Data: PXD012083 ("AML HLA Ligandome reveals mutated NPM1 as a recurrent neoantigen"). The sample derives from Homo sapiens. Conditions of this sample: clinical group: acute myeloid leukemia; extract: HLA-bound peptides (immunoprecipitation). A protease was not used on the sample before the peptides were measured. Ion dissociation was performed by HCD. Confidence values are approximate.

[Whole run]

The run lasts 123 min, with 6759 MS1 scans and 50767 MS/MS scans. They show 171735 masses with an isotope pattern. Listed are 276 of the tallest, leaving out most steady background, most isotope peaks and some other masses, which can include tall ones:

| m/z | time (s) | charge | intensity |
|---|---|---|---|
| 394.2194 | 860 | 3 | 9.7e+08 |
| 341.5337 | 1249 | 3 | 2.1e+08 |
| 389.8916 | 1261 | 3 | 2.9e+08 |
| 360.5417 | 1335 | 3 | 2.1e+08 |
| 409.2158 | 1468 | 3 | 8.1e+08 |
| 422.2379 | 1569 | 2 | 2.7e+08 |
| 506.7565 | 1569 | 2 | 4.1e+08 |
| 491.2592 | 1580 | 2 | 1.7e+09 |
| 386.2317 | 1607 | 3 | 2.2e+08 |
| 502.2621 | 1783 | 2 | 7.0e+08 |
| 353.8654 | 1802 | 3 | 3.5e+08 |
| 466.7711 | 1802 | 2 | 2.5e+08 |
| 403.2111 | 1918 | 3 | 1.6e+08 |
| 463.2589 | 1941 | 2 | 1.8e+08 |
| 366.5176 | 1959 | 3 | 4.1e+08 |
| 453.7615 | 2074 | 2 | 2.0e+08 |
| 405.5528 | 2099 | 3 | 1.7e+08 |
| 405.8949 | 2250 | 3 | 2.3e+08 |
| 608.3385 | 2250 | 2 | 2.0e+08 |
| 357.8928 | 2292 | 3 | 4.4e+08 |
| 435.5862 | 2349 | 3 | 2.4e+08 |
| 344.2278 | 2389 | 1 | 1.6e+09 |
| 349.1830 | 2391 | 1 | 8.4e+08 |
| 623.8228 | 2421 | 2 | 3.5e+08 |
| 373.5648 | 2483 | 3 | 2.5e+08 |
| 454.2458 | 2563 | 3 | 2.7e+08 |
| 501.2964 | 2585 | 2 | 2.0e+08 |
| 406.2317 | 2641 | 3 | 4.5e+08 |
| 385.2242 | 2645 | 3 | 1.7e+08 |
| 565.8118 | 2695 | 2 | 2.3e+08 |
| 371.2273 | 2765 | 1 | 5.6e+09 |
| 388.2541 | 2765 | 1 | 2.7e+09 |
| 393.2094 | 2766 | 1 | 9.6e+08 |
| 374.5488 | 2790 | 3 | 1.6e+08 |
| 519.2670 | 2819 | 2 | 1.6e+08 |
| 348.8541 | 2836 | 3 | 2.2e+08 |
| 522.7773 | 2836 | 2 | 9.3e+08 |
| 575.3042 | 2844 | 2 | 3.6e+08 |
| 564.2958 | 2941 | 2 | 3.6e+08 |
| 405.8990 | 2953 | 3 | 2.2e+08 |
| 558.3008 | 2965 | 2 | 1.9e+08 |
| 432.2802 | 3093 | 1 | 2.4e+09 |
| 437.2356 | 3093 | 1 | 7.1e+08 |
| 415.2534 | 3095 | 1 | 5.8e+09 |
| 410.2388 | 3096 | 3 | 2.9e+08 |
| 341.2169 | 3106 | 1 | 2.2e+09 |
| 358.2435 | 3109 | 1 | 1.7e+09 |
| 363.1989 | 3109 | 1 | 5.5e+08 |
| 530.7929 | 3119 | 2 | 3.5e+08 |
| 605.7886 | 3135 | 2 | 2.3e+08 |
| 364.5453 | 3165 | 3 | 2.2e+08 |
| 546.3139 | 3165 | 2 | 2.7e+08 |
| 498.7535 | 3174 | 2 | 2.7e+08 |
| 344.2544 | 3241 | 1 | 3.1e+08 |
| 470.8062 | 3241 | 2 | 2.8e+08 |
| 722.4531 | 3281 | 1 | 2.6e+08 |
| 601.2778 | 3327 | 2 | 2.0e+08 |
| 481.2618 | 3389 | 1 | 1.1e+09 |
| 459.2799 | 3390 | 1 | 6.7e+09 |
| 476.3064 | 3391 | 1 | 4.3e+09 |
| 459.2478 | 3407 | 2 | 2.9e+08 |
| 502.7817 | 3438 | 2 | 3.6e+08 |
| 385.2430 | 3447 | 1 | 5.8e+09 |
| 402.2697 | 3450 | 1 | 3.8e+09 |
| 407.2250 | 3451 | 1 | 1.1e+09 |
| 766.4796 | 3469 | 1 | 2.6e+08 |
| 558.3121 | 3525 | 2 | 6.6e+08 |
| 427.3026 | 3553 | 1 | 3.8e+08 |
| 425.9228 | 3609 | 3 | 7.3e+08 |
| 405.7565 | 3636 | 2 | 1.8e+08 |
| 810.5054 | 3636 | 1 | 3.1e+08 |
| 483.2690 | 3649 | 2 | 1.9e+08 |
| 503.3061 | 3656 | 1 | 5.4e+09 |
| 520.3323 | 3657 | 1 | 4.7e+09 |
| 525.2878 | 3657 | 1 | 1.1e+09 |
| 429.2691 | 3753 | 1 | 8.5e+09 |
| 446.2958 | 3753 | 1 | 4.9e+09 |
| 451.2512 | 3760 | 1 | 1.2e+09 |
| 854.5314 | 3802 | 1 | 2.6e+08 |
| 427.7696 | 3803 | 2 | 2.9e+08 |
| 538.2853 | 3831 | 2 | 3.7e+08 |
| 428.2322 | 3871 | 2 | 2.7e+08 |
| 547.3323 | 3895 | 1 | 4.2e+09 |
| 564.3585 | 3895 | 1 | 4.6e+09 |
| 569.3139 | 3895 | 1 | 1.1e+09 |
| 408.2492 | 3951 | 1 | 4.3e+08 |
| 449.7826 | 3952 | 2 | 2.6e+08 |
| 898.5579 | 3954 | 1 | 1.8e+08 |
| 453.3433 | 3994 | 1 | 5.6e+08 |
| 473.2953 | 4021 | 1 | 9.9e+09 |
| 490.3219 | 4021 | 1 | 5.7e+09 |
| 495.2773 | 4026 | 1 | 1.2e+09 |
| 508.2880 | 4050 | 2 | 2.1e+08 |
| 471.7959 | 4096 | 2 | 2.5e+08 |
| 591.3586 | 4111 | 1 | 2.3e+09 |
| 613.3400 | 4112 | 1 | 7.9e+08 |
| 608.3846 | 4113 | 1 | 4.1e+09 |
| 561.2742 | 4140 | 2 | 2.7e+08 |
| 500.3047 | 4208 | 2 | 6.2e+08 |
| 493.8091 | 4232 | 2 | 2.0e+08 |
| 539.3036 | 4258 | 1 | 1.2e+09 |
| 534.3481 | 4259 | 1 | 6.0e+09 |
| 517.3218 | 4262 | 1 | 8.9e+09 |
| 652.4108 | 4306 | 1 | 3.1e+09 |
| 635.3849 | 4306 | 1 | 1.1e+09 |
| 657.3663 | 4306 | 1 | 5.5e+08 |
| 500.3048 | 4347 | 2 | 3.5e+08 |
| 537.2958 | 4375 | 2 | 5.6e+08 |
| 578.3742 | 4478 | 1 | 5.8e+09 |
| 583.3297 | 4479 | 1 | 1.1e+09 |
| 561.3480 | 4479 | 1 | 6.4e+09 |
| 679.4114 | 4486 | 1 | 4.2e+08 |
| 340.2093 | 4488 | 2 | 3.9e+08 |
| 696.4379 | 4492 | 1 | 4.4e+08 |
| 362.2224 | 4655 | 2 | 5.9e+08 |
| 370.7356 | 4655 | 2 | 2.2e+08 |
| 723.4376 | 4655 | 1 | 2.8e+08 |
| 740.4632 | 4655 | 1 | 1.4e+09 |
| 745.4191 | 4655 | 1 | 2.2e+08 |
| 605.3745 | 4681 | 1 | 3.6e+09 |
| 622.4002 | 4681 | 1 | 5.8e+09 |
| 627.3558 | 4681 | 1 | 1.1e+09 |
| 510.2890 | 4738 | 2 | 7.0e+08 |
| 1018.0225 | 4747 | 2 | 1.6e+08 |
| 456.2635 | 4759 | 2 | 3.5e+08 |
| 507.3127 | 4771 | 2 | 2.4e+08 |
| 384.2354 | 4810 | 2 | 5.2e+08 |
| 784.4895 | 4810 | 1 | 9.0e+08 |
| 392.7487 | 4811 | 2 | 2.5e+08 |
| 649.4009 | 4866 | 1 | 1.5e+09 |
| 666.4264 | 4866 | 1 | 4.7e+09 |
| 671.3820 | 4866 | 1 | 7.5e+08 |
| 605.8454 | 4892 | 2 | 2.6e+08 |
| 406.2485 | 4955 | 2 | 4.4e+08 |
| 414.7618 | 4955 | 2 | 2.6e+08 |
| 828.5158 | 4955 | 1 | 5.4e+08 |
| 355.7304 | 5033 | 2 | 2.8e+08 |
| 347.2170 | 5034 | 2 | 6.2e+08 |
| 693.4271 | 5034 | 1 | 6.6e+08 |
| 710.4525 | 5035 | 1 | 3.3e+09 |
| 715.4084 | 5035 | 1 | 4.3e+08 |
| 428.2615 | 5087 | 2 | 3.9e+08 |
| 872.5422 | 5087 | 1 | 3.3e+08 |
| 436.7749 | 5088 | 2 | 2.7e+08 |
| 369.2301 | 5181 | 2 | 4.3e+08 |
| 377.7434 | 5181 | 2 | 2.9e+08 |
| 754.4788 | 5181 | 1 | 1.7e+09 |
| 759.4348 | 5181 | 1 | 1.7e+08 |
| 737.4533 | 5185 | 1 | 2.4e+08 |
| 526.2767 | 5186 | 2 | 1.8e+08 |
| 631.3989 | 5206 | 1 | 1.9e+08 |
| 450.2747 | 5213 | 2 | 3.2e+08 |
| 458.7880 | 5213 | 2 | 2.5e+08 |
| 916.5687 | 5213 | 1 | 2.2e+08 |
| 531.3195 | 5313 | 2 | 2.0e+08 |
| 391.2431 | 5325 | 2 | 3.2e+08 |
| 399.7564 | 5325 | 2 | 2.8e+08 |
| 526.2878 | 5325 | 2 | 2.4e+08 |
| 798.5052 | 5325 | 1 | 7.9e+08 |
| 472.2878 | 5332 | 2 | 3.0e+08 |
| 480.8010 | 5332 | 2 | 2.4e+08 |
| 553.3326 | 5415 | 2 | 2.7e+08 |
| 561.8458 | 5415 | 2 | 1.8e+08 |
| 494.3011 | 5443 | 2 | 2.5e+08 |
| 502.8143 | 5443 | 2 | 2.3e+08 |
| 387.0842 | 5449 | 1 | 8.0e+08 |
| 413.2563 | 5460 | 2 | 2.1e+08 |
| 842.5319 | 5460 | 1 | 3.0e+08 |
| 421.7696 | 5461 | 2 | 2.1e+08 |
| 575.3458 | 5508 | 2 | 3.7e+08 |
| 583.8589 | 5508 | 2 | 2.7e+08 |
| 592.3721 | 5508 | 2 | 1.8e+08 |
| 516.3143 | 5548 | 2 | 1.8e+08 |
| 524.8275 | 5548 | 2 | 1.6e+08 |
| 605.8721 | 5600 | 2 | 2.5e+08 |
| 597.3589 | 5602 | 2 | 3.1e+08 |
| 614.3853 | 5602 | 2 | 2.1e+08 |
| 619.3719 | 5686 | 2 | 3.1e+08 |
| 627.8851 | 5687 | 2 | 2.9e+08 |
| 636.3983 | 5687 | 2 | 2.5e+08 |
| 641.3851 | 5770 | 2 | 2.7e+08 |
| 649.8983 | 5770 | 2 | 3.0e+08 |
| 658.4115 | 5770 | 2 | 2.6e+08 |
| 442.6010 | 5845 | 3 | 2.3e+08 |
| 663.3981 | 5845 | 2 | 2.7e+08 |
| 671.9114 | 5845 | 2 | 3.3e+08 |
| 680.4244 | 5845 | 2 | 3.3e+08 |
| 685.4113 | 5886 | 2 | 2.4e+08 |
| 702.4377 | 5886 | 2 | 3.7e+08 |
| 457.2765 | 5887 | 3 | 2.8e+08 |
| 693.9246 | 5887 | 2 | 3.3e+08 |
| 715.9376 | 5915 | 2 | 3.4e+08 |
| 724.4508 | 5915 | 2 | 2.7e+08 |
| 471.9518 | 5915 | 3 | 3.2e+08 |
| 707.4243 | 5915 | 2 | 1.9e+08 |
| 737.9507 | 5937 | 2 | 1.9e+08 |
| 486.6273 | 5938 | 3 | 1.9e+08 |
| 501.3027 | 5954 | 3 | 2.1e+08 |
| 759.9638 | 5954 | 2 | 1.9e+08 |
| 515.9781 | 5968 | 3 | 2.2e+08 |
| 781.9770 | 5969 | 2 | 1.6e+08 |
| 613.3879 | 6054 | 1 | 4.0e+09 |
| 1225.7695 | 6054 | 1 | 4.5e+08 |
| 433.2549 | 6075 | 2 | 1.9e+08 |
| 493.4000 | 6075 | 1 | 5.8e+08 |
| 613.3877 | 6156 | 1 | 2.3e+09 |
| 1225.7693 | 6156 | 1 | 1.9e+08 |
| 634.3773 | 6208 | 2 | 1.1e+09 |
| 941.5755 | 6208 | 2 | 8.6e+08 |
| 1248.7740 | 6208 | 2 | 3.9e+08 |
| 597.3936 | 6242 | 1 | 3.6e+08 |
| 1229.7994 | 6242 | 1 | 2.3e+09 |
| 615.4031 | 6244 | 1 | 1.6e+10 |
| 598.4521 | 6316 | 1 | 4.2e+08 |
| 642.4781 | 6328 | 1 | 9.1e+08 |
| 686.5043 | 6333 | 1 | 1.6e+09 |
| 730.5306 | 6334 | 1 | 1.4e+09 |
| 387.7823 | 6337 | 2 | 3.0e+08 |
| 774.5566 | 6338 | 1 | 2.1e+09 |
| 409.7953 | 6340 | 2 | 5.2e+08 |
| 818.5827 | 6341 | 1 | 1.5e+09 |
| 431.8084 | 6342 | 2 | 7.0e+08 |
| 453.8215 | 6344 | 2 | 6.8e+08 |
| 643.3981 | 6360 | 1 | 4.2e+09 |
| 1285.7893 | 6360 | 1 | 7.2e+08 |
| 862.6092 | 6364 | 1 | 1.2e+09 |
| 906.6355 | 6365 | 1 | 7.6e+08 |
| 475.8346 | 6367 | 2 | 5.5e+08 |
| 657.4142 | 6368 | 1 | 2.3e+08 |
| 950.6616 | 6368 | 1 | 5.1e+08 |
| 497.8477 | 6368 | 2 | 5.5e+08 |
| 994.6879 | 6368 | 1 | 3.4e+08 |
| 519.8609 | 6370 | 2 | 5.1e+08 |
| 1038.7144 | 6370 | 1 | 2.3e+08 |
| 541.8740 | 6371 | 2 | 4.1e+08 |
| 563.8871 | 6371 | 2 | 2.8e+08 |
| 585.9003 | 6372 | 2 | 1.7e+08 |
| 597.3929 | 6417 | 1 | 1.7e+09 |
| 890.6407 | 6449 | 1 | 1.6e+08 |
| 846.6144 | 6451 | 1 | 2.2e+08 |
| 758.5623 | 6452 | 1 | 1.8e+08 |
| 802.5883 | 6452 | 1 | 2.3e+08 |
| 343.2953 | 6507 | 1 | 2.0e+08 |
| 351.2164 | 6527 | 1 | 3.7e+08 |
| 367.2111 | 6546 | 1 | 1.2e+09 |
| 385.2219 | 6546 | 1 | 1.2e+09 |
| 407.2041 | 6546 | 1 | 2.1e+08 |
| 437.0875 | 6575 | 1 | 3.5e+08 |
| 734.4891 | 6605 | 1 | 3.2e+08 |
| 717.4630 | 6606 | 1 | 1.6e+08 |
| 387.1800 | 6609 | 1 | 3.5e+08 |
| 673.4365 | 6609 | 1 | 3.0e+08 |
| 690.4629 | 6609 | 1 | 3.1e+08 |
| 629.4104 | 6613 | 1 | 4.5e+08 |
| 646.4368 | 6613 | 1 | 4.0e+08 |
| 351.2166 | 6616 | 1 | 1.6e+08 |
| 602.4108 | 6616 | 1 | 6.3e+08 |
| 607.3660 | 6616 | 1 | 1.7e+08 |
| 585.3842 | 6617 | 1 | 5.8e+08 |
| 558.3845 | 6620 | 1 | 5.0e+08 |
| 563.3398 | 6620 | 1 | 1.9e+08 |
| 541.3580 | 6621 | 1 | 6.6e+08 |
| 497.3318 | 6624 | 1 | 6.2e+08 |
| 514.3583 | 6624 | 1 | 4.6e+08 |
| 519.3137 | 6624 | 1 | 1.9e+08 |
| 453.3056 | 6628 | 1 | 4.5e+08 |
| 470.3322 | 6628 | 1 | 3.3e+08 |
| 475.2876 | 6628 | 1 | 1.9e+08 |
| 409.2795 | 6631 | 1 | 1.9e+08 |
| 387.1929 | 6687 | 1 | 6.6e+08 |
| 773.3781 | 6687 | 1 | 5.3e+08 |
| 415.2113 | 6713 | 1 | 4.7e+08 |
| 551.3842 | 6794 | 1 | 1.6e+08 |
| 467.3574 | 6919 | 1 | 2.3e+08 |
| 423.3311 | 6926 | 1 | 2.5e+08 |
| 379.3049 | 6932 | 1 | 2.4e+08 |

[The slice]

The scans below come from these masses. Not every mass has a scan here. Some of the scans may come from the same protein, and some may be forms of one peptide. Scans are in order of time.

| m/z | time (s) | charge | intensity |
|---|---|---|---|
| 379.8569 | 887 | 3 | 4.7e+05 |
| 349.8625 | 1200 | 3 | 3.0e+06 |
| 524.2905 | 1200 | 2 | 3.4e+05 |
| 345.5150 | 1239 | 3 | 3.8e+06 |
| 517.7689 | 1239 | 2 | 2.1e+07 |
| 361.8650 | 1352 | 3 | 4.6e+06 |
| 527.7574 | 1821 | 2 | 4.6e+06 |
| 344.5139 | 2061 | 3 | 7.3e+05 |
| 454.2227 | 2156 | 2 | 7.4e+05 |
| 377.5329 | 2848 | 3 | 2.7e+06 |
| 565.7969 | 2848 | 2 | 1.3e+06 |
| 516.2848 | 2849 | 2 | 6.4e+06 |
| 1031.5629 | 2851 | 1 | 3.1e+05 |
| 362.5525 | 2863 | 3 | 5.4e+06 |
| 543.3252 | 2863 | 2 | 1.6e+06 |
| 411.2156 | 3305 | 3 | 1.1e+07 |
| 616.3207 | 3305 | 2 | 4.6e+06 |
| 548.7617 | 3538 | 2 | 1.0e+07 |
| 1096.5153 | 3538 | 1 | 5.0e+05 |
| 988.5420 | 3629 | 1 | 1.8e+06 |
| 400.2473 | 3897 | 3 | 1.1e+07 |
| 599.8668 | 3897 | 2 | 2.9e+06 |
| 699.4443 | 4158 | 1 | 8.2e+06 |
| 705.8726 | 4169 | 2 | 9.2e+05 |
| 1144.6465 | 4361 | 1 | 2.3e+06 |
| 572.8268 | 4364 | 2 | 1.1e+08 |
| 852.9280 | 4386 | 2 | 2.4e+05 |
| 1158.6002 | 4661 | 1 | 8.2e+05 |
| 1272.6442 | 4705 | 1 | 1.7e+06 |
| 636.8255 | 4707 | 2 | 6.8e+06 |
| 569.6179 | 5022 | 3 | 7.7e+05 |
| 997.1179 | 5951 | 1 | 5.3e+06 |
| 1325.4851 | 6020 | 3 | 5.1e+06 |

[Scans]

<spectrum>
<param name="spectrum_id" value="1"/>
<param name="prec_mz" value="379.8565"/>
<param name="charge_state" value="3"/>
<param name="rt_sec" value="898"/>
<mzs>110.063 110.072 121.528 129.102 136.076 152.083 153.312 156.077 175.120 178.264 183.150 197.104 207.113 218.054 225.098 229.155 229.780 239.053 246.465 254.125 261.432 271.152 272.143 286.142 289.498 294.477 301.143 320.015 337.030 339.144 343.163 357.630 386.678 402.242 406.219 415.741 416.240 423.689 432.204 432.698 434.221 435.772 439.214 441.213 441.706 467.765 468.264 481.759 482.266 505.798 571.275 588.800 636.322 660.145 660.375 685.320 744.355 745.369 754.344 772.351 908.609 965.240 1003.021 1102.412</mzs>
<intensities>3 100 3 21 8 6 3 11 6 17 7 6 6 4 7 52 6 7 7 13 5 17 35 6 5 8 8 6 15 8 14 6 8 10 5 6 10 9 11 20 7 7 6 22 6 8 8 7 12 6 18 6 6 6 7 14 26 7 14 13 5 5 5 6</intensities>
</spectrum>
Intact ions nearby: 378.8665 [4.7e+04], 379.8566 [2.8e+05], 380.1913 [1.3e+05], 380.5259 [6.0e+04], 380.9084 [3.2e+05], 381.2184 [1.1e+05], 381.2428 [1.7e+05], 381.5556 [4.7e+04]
Fragment annotation:
229.16 → y2
271.15 → b2
434.22 → b3
571.28 → b4
286.14 → b4++
685.32 → b5
343.16 → b5++
772.35 → b6
386.68 → b6++
254.13 → b2-NH3
754.34 → b6-H2O
406.22 → a3
744.36 → a6
339.14 → internal HNS
110.07 → immonium H
136.08 → immonium Y
Putative peptide: NRYHNSHPL
Chance of being right: 0.99

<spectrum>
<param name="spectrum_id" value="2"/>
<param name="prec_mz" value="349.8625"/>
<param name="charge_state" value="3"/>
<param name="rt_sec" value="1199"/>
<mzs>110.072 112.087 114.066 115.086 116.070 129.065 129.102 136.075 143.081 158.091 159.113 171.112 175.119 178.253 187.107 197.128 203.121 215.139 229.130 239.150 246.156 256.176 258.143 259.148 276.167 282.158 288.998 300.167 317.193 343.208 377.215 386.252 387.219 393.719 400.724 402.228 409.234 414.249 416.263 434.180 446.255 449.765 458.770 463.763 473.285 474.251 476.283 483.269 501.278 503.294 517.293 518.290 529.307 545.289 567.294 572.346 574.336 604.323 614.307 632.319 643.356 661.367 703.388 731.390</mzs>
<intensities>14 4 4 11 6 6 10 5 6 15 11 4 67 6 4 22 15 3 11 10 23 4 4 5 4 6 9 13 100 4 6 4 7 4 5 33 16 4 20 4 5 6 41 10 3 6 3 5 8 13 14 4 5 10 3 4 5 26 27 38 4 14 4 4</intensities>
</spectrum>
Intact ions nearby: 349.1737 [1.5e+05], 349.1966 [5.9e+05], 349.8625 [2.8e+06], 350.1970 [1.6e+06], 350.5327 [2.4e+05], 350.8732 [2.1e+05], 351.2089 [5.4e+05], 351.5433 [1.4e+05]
Fragment annotation:
175.12 → y1
246.16 → y2
317.19 → y3
416.26 → y4
503.29 → y5
256.18 → b2
545.29 → b5
632.32 → b6
731.39 → b7
158.09 → y1-NH3
229.13 → y2-NH3
300.17 → y3-NH3
239.15 → b2-NH3
614.31 → b6-H2O
517.29 → a5
604.32 → a6
703.39 → a7
115.09 → internal AA-CO
143.08 → internal AA
159.11 → internal SV-CO
171.11 → internal VA
187.11 → internal SV
258.14 → internal SVA
112.09 → immonium R-NH3
Putative peptide: RVAAM[Oxidation]SVAAR
Chance of being right: 0.95

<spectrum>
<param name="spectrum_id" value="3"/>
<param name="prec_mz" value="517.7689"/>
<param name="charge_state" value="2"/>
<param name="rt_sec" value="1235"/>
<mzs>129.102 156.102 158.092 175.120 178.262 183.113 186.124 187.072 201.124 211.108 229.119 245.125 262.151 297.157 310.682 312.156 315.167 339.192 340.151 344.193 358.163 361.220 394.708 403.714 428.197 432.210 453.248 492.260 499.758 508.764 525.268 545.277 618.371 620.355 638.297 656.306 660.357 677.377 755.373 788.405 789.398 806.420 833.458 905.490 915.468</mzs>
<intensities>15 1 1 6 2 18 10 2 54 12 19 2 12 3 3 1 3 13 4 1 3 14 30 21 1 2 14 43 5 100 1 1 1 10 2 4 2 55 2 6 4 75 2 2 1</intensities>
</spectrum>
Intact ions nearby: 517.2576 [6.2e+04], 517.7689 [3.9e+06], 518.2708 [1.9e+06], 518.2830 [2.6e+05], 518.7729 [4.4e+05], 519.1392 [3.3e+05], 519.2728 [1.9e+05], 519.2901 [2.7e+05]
Fragment annotation:
175.12 → y1
262.15 → y2
361.22 → y3
492.26 → y4
620.36 → y5
310.68 → y5++
677.38 → y6
339.19 → y6++
806.42 → y7
403.71 → y7++
905.49 → y8
453.25 → y8++
229.12 → b2
358.16 → b3
158.09 → y1-NH3
245.13 → y2-NH3
344.19 → y3-NH3
660.36 → y6-NH3
788.41 → y7-H2O
789.40 → y7-NH3
394.71 → y7-H2O++
211.11 → b2-H2O
340.15 → b3-H2O
525.27 → b5-H2O
656.31 → b6-H2O
755.37 → b7-H2O
201.12 → a2
508.76 → precursor-H2O++
186.12 → internal GK
187.07 → internal EG
297.16 → internal EGK-H2O
315.17 → internal EGK
Putative peptide: EVEGKMVSR
Chance of being right: 0.99

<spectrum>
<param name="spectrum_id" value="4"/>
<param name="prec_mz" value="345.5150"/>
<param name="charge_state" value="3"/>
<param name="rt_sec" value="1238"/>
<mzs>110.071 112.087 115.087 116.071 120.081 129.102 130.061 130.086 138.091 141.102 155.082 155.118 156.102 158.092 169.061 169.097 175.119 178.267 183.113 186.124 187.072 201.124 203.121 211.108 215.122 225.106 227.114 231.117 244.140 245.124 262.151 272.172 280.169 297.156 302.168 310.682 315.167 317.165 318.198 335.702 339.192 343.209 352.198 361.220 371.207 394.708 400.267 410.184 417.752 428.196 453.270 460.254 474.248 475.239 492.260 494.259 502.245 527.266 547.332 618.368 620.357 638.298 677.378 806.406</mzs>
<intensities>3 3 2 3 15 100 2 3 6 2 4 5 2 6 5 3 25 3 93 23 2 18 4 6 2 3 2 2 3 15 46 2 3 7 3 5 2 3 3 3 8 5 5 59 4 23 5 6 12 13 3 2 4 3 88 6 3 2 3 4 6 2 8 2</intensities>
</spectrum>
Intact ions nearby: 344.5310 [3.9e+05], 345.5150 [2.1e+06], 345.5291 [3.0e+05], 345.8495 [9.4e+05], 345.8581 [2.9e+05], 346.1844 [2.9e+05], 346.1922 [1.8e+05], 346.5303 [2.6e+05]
Same neutral mass as scan 3, in a different charge state and at about the same time. The peaks in common include scan 3's y1, y2, y3, y4, y5, y5++, y6 and y6++.
Fragment annotation:
175.12 → y1
262.15 → y2
361.22 → y3
492.26 → y4
620.36 → y5
310.68 → y5++
677.38 → y6
339.19 → y6++
158.09 → y1-NH3
244.14 → y2-H2O
245.12 → y2-NH3
343.21 → y3-H2O
474.25 → y4-H2O
475.24 → y4-NH3
302.17 → y5-NH3++
394.71 → y7-H2O++
211.11 → b2-H2O
201.12 → a2
169.06 → internal EG-H2O
186.12 → internal GK
187.07 → internal EG
203.12 → internal MV-CO
231.12 → internal MV
297.16 → internal EGK-H2O
315.17 → internal EGK
317.17 → internal GKM
112.09 → immonium R-NH3
Putative peptide: EVEGKMVSR
Chance of being right: 0.99

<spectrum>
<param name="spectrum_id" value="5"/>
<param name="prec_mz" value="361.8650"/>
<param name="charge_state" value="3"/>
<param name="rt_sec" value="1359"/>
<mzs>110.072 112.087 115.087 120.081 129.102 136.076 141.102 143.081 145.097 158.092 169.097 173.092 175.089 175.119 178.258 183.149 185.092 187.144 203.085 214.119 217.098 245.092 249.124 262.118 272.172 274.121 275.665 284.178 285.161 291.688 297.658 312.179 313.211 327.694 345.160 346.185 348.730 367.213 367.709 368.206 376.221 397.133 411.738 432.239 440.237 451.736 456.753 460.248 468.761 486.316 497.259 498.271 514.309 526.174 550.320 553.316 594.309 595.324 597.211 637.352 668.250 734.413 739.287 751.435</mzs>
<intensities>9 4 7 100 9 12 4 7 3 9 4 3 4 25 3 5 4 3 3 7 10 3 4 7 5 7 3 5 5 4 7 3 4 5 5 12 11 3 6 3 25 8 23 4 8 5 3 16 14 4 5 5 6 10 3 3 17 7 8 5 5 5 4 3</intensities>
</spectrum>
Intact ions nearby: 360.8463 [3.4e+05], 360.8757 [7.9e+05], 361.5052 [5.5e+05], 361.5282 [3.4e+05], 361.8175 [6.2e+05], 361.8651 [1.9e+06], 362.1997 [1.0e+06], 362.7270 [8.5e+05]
Fragment annotation:
175.12 → y1
284.18 → y4++
327.69 → y5++
751.44 → y6
376.22 → y6++
411.74 → y7++
468.76 → y8++
262.12 → b2
158.09 → y1-NH3
313.21 → y2-H2O
550.32 → y4-NH3
275.67 → y4-NH3++
637.35 → y5-NH3
734.41 → y6-NH3
367.21 → y6-H2O++
367.71 → y6-NH3++
460.25 → y8-NH3++
245.09 → b2-NH3
141.10 → internal AP-CO
169.10 → internal AP
185.09 → internal PS
110.07 → immonium H
112.09 → immonium R-NH3
120.08 → immonium F
Putative peptide: FNAPSHVRR
Chance of being right: 0.99

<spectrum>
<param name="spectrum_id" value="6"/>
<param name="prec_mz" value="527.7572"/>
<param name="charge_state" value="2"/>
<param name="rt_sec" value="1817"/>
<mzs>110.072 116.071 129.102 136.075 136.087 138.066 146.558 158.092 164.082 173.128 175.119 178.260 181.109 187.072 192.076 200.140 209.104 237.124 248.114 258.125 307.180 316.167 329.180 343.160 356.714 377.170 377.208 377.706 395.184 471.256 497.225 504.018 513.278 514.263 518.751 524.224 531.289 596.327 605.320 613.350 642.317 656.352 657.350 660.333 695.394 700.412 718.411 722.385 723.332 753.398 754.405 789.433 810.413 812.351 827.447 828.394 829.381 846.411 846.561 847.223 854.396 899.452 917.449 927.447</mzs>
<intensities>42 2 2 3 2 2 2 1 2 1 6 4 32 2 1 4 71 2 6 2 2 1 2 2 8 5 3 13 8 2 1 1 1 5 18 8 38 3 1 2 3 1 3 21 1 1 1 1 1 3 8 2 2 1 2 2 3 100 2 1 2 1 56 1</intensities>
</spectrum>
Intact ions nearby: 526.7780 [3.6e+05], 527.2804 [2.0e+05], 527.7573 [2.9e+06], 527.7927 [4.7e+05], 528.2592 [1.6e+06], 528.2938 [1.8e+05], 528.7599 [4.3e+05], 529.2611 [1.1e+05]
Fragment annotation:
175.12 → y1
531.29 → y5
660.33 → y6
846.41 → y7
917.45 → y8
209.10 → b2
395.18 → b3
524.22 → b4
158.09 → y1-NH3
513.28 → y5-H2O
514.26 → y5-NH3
642.32 → y6-H2O
828.39 → y7-H2O
829.38 → y7-NH3
377.17 → b3-H2O
181.11 → a2
518.75 → precursor-H2O++
258.13 → internal AW
110.07 → immonium H
Putative peptide: HAWEPTGTR
Chance of being right: 0.99

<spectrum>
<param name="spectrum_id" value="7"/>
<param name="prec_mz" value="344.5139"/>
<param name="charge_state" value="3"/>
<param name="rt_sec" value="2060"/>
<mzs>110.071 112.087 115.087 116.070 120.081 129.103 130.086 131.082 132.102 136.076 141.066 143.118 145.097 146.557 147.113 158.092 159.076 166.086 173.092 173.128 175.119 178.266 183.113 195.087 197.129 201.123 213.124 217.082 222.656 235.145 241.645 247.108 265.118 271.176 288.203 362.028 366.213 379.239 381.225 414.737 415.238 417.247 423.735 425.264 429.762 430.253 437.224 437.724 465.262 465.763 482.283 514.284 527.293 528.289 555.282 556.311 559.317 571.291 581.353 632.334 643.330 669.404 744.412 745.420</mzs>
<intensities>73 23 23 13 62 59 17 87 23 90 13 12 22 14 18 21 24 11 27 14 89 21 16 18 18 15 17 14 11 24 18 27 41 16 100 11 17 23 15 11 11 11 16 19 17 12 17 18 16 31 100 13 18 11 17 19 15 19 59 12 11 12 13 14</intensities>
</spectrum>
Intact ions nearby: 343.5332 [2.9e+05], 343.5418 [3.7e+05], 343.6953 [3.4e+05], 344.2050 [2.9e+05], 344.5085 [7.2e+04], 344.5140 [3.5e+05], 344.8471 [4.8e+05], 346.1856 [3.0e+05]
Fragment annotation:
175.12 → y1
288.20 → y2
425.26 → y3
482.28 → y4
241.65 → y4++
581.35 → y5
744.41 → y6
159.08 → b2
158.09 → y1-NH3
271.18 → y2-NH3
465.26 → y4-NH3
141.07 → b2-H2O
131.08 → a2
195.09 → internal GH
110.07 → immonium H
112.09 → immonium R-NH3
136.08 → immonium Y
Putative peptide: SAEYVGHLR
Chance of being right: 0.99

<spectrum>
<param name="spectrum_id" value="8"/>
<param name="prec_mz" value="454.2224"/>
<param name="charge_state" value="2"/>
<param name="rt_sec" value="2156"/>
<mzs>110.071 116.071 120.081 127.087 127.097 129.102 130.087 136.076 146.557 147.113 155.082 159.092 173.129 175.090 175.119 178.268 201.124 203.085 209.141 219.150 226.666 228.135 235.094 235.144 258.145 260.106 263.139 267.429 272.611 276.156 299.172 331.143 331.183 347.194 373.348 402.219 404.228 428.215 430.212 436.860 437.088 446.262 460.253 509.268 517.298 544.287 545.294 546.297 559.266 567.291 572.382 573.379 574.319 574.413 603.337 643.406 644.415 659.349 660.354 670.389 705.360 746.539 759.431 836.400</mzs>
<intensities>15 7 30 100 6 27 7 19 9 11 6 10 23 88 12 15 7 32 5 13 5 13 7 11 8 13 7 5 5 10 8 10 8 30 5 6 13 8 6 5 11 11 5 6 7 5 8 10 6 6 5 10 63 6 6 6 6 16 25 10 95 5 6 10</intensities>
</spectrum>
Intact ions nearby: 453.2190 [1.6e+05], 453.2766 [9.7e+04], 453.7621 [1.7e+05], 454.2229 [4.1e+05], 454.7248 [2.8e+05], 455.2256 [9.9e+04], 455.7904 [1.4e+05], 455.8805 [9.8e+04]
Fragment annotation:
147.11 → y1
276.16 → y2
347.19 → y3
446.26 → y4
517.30 → y5
574.32 → y6
705.36 → y7
836.40 → y8
203.09 → b2
129.10 → y1-H2O
130.09 → y1-NH3
258.15 → y2-H2O
175.09 → a2
228.14 → internal GAV
260.11 → internal MGA
299.17 → internal GAVA
Putative peptide: AMMGAVAEK
Chance of being right: 0.99

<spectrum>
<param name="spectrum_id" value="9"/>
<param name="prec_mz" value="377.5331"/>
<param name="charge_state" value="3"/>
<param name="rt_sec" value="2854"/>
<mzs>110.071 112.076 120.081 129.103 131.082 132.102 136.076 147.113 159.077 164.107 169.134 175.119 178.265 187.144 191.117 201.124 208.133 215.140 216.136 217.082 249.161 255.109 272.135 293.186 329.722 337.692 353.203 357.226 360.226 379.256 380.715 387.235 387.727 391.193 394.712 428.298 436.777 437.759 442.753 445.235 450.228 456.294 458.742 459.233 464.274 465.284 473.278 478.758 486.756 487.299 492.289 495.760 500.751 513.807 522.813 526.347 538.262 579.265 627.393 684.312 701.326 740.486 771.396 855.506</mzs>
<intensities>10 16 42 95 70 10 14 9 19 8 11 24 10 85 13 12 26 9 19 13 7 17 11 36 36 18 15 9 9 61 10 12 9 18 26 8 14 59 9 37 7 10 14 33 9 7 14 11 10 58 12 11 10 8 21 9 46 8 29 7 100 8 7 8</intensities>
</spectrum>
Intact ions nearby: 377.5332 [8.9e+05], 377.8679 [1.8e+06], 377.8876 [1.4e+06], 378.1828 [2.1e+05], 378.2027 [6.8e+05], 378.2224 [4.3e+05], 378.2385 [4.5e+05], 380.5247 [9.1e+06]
Fragment annotation:
175.12 → y1
391.19 → y3
538.26 → y4
701.33 → y5
215.14 → b2
187.14 → a2
120.08 → immonium F
136.08 → immonium Y
Putative peptide: TISKYFSER
Chance of being right: 0.99

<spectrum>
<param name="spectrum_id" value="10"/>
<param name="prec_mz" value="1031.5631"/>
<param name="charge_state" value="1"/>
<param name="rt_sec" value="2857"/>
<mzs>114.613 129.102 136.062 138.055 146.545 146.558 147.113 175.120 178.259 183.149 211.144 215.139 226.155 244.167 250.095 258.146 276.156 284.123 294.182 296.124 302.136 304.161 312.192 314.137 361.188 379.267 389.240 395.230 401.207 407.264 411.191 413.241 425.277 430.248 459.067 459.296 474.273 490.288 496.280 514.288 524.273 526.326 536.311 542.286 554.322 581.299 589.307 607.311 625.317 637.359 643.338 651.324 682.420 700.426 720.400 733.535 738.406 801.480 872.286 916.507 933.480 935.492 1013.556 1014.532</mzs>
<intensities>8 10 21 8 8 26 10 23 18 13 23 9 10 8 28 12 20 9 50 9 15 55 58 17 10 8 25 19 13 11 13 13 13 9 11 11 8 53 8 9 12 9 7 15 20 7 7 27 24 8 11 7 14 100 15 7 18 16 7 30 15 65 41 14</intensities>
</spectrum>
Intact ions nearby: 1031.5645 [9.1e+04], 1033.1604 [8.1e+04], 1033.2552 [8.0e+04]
Fragment annotation:
147.11 → y1
276.16 → y2
389.24 → y3
490.29 → y4
700.43 → y6
801.48 → y7
542.29 → b5
643.34 → b6
129.10 → y1-H2O
258.15 → y2-H2O
682.42 → y6-H2O
411.19 → b4-H2O
524.27 → b5-H2O
625.32 → b6-H2O
738.41 → b7-H2O
514.29 → a5
1013.56 → precursor-H2O
1014.53 → precursor-NH3
294.18 → internal TPL-H2O
312.19 → internal TPL
413.24 → internal TTPL
425.28 → internal PLTI
554.32 → internal PLTIE
Putative peptide: ETTPLTIEK
Chance of being right: 0.99

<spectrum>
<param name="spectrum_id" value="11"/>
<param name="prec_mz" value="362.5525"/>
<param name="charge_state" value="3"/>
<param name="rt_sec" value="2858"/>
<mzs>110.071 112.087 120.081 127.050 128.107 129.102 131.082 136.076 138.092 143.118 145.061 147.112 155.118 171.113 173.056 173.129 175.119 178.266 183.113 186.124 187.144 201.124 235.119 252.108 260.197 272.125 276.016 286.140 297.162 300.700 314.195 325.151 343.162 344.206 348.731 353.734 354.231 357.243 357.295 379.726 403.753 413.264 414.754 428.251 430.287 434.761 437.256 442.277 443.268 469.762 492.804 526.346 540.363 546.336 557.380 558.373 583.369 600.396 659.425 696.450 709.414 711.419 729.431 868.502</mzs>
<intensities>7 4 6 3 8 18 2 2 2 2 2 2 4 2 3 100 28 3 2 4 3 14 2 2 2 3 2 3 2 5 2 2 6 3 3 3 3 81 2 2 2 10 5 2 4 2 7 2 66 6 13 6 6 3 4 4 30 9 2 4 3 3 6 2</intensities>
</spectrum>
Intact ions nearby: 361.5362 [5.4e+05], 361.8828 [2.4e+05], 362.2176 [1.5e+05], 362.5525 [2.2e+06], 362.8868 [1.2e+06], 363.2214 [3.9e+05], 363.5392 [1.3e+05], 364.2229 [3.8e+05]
Fragment annotation:
175.12 → y1
430.29 → y3
600.40 → y5
300.70 → y5++
357.24 → y6++
414.75 → y7++
443.27 → y8++
492.80 → y9++
201.12 → b2
314.20 → y2-NH3
413.26 → y3-NH3
526.35 → y4-NH3
583.37 → y5-NH3
696.45 → y6-NH3
348.73 → y6-NH3++
868.50 → y8-NH3
183.11 → b2-H2O
173.13 → a2
143.12 → internal LG-CO
145.06 → internal GD-CO
171.11 → internal LG
173.06 → internal GD
272.13 → internal VGD
286.14 → internal GDL
343.16 → internal GDLG
112.09 → immonium R-NH3
Putative peptide: TVGDLGIVRR
Chance of being right: 0.99

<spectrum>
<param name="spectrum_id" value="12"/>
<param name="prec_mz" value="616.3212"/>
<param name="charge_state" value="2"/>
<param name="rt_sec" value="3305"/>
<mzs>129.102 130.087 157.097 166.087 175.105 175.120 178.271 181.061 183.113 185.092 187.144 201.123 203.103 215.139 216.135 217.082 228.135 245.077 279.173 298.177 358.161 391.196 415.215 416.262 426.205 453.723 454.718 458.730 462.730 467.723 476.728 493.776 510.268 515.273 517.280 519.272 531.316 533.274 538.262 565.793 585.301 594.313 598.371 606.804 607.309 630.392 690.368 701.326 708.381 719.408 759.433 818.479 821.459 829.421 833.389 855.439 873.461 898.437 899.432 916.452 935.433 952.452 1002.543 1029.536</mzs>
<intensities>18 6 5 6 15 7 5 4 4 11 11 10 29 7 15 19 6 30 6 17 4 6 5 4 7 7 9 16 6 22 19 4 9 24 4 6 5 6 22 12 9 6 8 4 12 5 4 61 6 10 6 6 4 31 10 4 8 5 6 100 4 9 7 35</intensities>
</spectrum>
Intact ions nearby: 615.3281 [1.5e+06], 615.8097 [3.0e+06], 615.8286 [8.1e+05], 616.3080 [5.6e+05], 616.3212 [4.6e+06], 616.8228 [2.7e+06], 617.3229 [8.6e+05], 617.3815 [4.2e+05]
Relative to scan 9, this peptide measures about 101.05 Da heavier. Shared peaks include scan 9's y1, y3, y4 and y5.
Fragment annotation:
175.12 → y1
391.20 → y3
538.26 → y4
701.33 → y5
829.42 → y6
415.22 → y6++
916.45 → y7
458.73 → y7++
1029.54 → y8
515.27 → y8++
565.79 → y9++
203.10 → b2
531.32 → b5
898.44 → y7-H2O
899.43 → y7-NH3
185.09 → b2-H2O
298.18 → b3-H2O
175.11 → a2
607.31 → precursor-H2O++
183.11 → internal IS-H2O
187.14 → internal TI-CO
201.12 → internal IS
215.14 → internal TI
216.14 → internal SK
217.08 → internal SE
Putative peptide: TTISKYFSER
Chance of being right: 0.99

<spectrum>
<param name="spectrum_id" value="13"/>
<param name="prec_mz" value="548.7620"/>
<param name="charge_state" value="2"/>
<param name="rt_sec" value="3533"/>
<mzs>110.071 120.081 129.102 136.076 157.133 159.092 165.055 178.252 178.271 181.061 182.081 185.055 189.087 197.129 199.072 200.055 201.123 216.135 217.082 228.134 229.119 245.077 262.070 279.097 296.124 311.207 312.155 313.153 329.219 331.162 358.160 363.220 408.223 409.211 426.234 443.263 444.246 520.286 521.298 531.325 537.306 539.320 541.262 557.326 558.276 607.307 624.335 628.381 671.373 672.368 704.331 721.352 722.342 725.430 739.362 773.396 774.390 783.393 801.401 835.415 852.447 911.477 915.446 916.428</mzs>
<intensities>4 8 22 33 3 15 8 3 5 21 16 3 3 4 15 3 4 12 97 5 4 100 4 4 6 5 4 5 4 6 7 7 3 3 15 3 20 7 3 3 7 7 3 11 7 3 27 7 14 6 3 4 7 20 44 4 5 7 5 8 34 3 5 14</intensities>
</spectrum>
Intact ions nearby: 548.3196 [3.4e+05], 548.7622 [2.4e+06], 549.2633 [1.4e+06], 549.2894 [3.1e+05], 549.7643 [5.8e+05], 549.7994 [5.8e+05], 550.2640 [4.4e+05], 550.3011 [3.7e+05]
Fragment annotation:
182.08 → y1
296.12 → y2
409.21 → y3
537.31 → y4
624.34 → y5
739.36 → y6
852.45 → y7
245.08 → b2
358.16 → b3
801.40 → b7
915.45 → b8
279.10 → y2-NH3
607.31 → y5-NH3
721.35 → y6-H2O
722.34 → y6-NH3
835.42 → y7-NH3
783.39 → b7-H2O
217.08 → a2
201.12 → internal LD-CO
216.14 → internal SK
228.13 → internal LN
229.12 → internal LD
311.21 → internal SKL-H2O
313.15 → internal DSK-H2O
329.22 → internal SKL
331.16 → internal DSK
443.26 → internal SKLN
444.25 → internal LDSK
136.08 → immonium Y
Putative peptide: DELDSKLNY
Chance of being right: 0.99

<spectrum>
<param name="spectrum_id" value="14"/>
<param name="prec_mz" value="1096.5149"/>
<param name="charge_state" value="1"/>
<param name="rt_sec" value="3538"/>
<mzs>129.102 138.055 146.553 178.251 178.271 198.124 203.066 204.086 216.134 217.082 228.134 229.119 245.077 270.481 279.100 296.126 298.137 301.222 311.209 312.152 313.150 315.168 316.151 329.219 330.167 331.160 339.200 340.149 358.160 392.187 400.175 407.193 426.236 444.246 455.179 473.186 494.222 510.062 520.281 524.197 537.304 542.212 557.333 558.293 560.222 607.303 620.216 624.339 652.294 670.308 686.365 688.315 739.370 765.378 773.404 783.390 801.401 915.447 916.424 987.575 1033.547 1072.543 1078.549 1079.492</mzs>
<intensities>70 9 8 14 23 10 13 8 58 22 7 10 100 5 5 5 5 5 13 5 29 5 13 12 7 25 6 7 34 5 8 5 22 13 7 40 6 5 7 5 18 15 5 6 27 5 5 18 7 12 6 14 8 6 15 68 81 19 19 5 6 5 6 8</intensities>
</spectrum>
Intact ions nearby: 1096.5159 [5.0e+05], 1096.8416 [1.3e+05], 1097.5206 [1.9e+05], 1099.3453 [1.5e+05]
Same neutral mass as scan 13, in a different charge state and at about the same time. Shared peaks include scan 13's b2, b3, b7, b8, y2, y4, y5 and y6.
Fragment annotation:
296.13 → y2
537.30 → y4
624.34 → y5
739.37 → y6
245.08 → b2
358.16 → b3
473.19 → b4
560.22 → b5
688.32 → b6
801.40 → b7
915.45 → b8
520.28 → y4-NH3
607.30 → y5-NH3
455.18 → b4-H2O
542.21 → b5-H2O
670.31 → b6-H2O
783.39 → b7-H2O
217.08 → a2
330.17 → a3
773.40 → a7
1079.49 → precursor-NH3
198.12 → internal SK-H2O
203.07 → internal DS
216.13 → internal SK
228.13 → internal LN
229.12 → internal LD
311.21 → internal SKL-H2O
313.15 → internal DSK-H2O
316.15 → internal LDS
329.22 → internal SKL
331.16 → internal DSK
444.25 → internal LDSK
Putative peptide: DELDSKLNY
Chance of being right: 0.99

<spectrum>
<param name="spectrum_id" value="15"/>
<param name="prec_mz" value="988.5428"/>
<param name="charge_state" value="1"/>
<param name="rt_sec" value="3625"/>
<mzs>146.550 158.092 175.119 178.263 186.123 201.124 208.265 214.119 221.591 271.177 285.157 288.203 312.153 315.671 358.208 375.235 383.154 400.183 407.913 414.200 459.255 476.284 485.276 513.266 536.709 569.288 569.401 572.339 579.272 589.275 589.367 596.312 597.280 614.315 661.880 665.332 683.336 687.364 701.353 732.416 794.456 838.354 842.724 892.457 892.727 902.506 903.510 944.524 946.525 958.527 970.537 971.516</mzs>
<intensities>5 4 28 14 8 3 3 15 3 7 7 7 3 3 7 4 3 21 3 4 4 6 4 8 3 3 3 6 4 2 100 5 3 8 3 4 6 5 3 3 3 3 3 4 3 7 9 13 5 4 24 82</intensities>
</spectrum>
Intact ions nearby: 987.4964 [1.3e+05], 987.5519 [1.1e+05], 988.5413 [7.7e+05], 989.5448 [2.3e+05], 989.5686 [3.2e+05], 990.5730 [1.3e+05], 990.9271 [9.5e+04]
Fragment annotation:
175.12 → y1
288.20 → y2
375.24 → y3
476.28 → y4
589.37 → y5
214.12 → b2
285.16 → b3
400.18 → b4
513.27 → b5
614.32 → b6
701.35 → b7
459.26 → y4-NH3
572.34 → y5-NH3
687.36 → y6-NH3
383.15 → b4-NH3
683.34 → b7-H2O
186.12 → a2
485.28 → a5
970.54 → precursor-H2O
971.52 → precursor-NH3
201.12 → internal SL
Putative peptide: NVADLTSLR
Chance of being right: 0.99

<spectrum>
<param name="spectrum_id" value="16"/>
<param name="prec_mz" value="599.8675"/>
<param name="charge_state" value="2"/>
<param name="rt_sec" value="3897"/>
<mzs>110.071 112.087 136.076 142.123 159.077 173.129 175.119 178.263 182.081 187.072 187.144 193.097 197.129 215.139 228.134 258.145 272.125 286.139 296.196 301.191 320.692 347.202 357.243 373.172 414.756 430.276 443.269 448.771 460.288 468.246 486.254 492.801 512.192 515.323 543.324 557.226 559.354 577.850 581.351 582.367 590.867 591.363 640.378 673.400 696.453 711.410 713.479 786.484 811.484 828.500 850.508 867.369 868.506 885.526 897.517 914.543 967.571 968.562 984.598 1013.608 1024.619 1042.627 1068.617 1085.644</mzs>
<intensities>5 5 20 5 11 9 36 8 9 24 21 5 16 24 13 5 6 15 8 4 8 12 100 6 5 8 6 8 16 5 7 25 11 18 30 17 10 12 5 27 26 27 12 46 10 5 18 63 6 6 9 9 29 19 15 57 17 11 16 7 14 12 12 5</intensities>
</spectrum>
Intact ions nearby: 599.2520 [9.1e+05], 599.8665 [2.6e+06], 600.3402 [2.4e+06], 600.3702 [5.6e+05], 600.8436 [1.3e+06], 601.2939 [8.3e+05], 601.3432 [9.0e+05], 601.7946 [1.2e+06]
Against scan 11, the neutral mass is about 113.08 Da heavier. The peaks in common include scan 11's y1, y6++, y7++, y8++ and y9++. Shifted by that mass: that scan's y5 to 713.48 (y6 here).
Fragment annotation:
175.12 → y1
713.48 → y6
357.24 → y6++
828.50 → y7
414.76 → y7++
885.53 → y8
443.27 → y8++
984.60 → y9
492.80 → y9++
1085.64 → y10
543.32 → y10++
215.14 → b2
486.25 → b5
1024.62 → b10
696.45 → y6-NH3
811.48 → y7-NH3
967.57 → y9-NH3
1068.62 → y10-NH3
197.13 → b2-H2O
296.20 → b3-H2O
468.25 → b5-H2O
850.51 → b9-H2O
187.14 → a2
590.87 → precursor-H2O++
258.15 → internal TVG
272.13 → internal VGD
373.17 → internal TVGD
112.09 → immonium R-NH3
591.36 → precursor-H2O++ isotope
Putative peptide: ITVGDLGIVRR
Chance of being right: 0.99
Probable co-eluting peptide: DAVQLNVIATR/2 at m/z 600.34, with b2 187.07, b3 286.14, y3 347.20, y4 460.29, y5 559.35, y6 673.40, y7 786.48, y8 914.54, y9 1013.61

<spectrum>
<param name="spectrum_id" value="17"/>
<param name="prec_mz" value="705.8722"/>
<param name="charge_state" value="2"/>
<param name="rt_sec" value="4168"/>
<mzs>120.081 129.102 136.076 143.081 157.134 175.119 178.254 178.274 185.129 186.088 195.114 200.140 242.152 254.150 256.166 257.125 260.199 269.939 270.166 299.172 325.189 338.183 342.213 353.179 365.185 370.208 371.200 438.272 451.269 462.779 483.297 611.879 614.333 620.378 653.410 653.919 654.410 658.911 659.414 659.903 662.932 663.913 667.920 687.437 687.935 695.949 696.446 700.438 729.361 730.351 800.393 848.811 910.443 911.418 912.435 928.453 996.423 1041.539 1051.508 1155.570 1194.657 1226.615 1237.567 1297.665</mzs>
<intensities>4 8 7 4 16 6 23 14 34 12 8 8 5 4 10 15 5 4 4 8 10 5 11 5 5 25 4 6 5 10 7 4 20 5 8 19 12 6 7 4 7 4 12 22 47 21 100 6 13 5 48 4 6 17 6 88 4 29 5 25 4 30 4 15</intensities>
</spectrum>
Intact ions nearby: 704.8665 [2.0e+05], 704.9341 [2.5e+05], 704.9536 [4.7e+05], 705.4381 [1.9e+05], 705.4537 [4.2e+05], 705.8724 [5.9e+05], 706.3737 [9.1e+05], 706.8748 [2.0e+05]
Fragment annotation:
175.12 → y1
338.18 → y2
451.27 → y3
614.33 → y4
729.36 → y5
800.39 → y6
928.45 → y7
1041.54 → y8
1155.57 → y9
1226.62 → y10
1297.67 → y11
185.13 → b2
256.17 → b3
370.21 → b4
483.30 → b5
910.44 → y7-H2O
911.42 → y7-NH3
353.18 → b4-NH3
157.13 → a2
342.21 → a4
143.08 → internal AA
186.09 → internal AN
242.15 → internal IQ
257.13 → internal AAN
299.17 → internal ANI
136.08 → immonium Y
Putative peptide: IAANIQADYLYR
Chance of being right: 0.99

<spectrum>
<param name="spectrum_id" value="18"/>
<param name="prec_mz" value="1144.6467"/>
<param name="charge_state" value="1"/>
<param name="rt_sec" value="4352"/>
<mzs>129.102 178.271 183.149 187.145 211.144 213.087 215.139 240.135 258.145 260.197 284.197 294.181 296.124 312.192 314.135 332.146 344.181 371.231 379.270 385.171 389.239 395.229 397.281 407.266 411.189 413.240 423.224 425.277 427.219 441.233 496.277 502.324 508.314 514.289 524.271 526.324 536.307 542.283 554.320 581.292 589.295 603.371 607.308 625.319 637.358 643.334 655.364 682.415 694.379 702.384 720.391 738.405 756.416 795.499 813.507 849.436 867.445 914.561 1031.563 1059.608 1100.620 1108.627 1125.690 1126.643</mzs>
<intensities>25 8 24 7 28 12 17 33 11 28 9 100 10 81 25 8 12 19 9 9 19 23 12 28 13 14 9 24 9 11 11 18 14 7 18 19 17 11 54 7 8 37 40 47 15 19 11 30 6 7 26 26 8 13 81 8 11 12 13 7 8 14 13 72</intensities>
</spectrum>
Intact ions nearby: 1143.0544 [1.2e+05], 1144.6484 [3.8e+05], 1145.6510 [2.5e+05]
Relative to scan 10, this peptide measures about 113.08 Da heavier. The peaks in common include that scan's b5 and b6. Shifted by that mass: scan 10's y1 to 260.20 (y2 here), y2 to 389.24 (y3 here), y3 to 502.32 (y4 here), y4 to 603.37 (y5 here), y6 to 813.51 (y7 here).
Fragment annotation:
260.20 → y2
389.24 → y3
502.32 → y4
603.37 → y5
813.51 → y7
914.56 → y8
332.15 → b3
542.28 → b5
643.33 → b6
756.42 → b7
371.23 → y3-H2O
795.50 → y7-H2O
524.27 → b5-H2O
625.32 → b6-H2O
738.41 → b7-H2O
867.45 → b8-H2O
514.29 → a5
1126.64 → precursor-H2O
294.18 → internal TPL-H2O
312.19 → internal TPL
344.18 → internal TIE
413.24 → internal TTPL
425.28 → internal PLTI
554.32 → internal PLTIE
682.42 → internal PLTIEK
Putative peptide: ETTPLTIEKL
Chance of being right: 0.99

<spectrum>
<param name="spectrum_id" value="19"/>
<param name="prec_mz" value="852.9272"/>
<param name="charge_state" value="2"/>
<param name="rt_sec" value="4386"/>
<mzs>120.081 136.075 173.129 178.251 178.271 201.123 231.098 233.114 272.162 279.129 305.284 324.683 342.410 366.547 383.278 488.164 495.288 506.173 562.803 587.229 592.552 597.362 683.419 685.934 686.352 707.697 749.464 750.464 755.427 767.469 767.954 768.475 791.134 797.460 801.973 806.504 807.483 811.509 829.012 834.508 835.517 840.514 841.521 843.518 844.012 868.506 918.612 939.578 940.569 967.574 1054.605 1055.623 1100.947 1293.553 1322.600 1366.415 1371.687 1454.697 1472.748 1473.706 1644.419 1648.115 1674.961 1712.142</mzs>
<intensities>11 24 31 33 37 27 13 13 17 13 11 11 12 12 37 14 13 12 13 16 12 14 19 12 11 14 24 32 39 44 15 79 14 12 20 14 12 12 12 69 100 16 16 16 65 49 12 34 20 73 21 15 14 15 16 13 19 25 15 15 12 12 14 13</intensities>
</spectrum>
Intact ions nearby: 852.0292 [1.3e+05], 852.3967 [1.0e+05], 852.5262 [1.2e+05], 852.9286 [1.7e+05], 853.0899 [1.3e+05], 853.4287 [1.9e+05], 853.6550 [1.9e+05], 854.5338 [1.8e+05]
Fragment annotation:
233.11 → y2
1322.60 → y13
383.28 → b3
755.43 → b7
868.51 → b8
967.57 → b9
1054.61 → b10
1371.69 → b13
686.35 → b13++
1472.75 → b14
562.80 → b11-NH3++
840.51 → a8
939.58 → a9
841.52 → a8 isotope
Putative peptide: RILPGSMIVSSDDTVD
Chance of being right: 0.90

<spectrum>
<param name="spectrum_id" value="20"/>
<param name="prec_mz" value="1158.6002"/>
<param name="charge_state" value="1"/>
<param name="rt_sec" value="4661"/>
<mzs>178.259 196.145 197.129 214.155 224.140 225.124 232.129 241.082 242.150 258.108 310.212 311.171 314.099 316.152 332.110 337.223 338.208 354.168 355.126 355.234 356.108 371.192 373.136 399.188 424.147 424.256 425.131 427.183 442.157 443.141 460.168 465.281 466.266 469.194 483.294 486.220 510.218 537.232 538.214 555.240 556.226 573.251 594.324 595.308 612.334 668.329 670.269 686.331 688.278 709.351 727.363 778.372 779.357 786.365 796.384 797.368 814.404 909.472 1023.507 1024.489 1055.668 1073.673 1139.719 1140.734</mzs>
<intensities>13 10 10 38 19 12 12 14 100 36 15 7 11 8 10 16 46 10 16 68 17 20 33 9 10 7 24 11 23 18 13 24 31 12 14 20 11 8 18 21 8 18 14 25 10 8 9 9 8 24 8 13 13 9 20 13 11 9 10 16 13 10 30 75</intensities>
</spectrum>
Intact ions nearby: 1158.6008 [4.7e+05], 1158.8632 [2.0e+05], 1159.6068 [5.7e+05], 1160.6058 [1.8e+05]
Fragment annotation:
232.13 → y2
242.15 → b2
355.23 → b3
483.29 → b4
612.33 → b5
727.36 → b6
814.40 → b7
786.37 → y7-H2O
594.32 → b5-H2O
595.31 → b5-NH3
709.35 → b6-H2O
796.38 → b7-H2O
797.37 → b7-NH3
909.47 → b8-H2O
1023.51 → b9-H2O
1024.49 → b9-NH3
214.16 → a2
314.10 → internal EDS-H2O
316.15 → internal DSL
332.11 → internal EDS
355.13 → internal QED-H2O
371.19 → internal LQE
373.14 → internal QED
460.17 → internal QEDS
486.22 → internal LQED
Putative peptide: QLLQEDSLNV
Chance of being right: 0.99

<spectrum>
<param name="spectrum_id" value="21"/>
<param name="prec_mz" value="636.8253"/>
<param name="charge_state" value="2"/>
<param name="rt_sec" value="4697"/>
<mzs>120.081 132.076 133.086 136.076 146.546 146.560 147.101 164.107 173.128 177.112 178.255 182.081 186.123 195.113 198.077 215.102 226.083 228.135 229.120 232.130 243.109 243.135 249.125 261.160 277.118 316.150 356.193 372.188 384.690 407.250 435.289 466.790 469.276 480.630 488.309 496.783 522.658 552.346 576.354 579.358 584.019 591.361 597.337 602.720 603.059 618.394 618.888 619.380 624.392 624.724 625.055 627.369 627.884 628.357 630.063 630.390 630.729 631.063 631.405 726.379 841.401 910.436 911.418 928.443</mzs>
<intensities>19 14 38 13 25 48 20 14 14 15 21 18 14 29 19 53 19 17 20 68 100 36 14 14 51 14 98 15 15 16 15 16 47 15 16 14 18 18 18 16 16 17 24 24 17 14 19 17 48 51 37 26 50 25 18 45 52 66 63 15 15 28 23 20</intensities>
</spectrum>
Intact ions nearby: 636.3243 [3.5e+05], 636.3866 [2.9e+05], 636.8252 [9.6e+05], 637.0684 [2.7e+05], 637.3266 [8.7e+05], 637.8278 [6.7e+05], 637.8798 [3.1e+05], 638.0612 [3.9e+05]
Against scan 20, this peptide measures about 114.04 Da heavier. Recurring here: scan 20's y2. Shifted by that mass: scan 20's b2 to 356.19 (b3 here), b3 to 469.28 (b4 here), b4 to 597.34 (b5 here), b5 to 726.38 (b6 here), b6 to 841.40 (b7 here).
Fragment annotation:
232.13 → y2
243.11 → b2
356.19 → b3
469.28 → b4
597.34 → b5
726.38 → b6
841.40 → b7
928.44 → b8
215.10 → y2-NH3
226.08 → b2-NH3
910.44 → b8-H2O
911.42 → b8-NH3
316.15 → internal DSL
Putative peptide: NQLLQEDSLNV
Chance of being right: 0.99

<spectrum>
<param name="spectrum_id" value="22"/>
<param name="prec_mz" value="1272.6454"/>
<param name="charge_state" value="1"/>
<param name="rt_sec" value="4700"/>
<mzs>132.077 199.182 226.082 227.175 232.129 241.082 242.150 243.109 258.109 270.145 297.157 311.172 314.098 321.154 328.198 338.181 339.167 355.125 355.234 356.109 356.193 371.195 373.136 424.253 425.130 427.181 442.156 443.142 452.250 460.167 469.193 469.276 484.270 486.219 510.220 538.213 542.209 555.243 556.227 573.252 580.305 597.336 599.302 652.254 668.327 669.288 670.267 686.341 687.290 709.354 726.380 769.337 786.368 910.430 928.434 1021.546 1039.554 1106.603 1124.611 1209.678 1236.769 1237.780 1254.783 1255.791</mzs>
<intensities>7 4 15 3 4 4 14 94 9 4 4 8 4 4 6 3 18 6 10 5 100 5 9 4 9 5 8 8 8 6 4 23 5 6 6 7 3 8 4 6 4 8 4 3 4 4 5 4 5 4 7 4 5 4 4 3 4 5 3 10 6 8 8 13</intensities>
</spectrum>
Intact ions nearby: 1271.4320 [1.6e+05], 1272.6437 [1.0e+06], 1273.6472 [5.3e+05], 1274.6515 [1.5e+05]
Same neutral mass as scan 21, at another charge and at about the same time. Shared peaks include that scan's b2, b3, b4, b5, b6, b8 and y2.
Fragment annotation:
232.13 → y2
243.11 → b2
356.19 → b3
469.28 → b4
597.34 → b5
726.38 → b6
928.43 → b8
786.37 → y7-H2O
580.31 → b5-NH3
709.35 → b6-NH3
910.43 → b8-H2O
328.20 → a3
199.18 → internal LL-CO
227.18 → internal LL
242.15 → internal QL
258.11 → internal QE
355.13 → internal QED-H2O
355.23 → internal QLL
371.20 → internal LQE
373.14 → internal QED
460.17 → internal QEDS
486.22 → internal LQED
Putative peptide: NQLLQEDSLNV
Chance of being right: 0.99

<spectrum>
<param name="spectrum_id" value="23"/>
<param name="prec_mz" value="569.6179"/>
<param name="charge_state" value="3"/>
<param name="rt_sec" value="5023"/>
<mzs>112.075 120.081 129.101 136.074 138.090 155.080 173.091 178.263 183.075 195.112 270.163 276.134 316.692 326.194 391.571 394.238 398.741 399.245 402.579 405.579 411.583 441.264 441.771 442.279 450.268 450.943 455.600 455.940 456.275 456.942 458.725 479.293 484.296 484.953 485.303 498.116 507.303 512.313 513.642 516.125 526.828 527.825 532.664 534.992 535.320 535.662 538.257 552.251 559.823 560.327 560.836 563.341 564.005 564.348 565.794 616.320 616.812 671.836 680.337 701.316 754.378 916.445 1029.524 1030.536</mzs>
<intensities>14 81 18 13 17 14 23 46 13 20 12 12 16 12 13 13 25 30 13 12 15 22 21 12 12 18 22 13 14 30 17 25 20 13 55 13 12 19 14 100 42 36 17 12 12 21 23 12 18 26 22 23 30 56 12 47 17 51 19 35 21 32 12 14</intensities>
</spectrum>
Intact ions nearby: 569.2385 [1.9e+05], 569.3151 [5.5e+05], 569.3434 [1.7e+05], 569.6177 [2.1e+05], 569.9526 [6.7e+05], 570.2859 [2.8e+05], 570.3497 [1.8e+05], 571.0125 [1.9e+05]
Against scan 12, this peptide measures about 475.20 Da heavier. The peaks in common include scan 12's y4, y5, y7, y7++, y8 and y9++.
Fragment annotation:
538.26 → y4
701.32 → y5
916.45 → y7
458.73 → y7++
1029.52 → y8
565.79 → y9++
616.32 → y10++
680.34 → y11++
671.84 → y11-NH3++
183.08 → b2-H2O
173.09 → a2
120.08 → immonium F
136.07 → immonium Y
1030.54 → y8 isotope
Putative peptide: EAFQTTISKYFSER
Chance of being right: 0.99

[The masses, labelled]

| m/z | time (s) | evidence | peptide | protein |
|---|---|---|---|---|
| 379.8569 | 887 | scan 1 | NRYHNSHPL | YJU2B |
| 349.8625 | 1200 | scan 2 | RVAAM[Oxidation]SVAAR | DHX16 |
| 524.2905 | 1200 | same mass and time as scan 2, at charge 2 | RVAAM[Oxidation]SVAAR | DHX16 |
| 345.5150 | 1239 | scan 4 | EVEGKMVSR | TPT1 |
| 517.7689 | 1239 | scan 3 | EVEGKMVSR | TPT1 |
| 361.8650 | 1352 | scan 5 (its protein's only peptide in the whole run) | FNAPSHVRR | RPL26L1 (rests on one peptide) |
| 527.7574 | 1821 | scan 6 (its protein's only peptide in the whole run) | HAWEPTGTR | TEDC2 (rests on one peptide) |
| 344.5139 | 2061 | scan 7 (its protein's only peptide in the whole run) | SAEYVGHLR | HDAC6 (rests on one peptide) |
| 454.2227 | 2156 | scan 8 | AMMGAVAEK | METTL3 |
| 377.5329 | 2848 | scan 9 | TISKYFSER | PSME2 |
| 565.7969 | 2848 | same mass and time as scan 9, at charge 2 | TISKYFSER | PSME2 |
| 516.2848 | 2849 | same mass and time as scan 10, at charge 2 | ETTPLTIEK | CCND3 |
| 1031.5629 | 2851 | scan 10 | ETTPLTIEK | CCND3 |
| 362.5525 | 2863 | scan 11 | TVGDLGIVRR | YJU2B |
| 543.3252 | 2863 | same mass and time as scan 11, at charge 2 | TVGDLGIVRR | YJU2B |
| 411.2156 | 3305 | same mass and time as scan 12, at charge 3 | TTISKYFSER | PSME2 |
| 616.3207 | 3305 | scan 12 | TTISKYFSER | PSME2 |
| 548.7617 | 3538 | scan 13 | DELDSKLNY | ARHGDIB |
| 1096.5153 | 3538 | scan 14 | DELDSKLNY | ARHGDIB |
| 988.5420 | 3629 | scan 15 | NVADLTSLR | PSME2 |
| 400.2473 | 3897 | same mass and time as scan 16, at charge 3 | ITVGDLGIVRR | YJU2B |
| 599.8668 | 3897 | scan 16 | ITVGDLGIVRR | YJU2B |
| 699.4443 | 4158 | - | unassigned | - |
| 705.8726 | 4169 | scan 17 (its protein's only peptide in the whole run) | IAANIQADYLYR | NDUFS8 (rests on one peptide) |
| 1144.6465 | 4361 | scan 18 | ETTPLTIEKL | CCND3 |
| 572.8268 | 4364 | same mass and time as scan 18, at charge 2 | ETTPLTIEKL | CCND3 |
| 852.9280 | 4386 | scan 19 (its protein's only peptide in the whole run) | RILPGSMIVSSDDTVD | DBR1 (rests on one peptide) |
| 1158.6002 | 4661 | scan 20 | QLLQEDSLNV | PSME2 |
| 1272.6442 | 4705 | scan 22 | NQLLQEDSLNV | PSME2 |
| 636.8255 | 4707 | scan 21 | NQLLQEDSLNV | PSME2 |
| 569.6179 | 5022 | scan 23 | EAFQTTISKYFSER | PSME2 |
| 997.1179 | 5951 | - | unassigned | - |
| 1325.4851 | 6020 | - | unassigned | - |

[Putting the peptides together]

- Scans 1, 11 and 16: 3 peptides of Probable splicing factor YJU2B (YJU2B, P13994). These scans cover residues 24-32 and 288-298 of its 396 residues.
- Scans 9, 12, 15, 20, 21, 22 and 23: 6 peptides of Proteasome activator complex subunit 2 (PSME2, Q9UL46). These scans cover residues 44-61 and 158-171 of its 239 residues.
- Scans 10 and 18: 2 peptides of G1/S-specific cyclin-D3 (CCND3, P30281). These scans cover residues 115-124 of its 292 residues.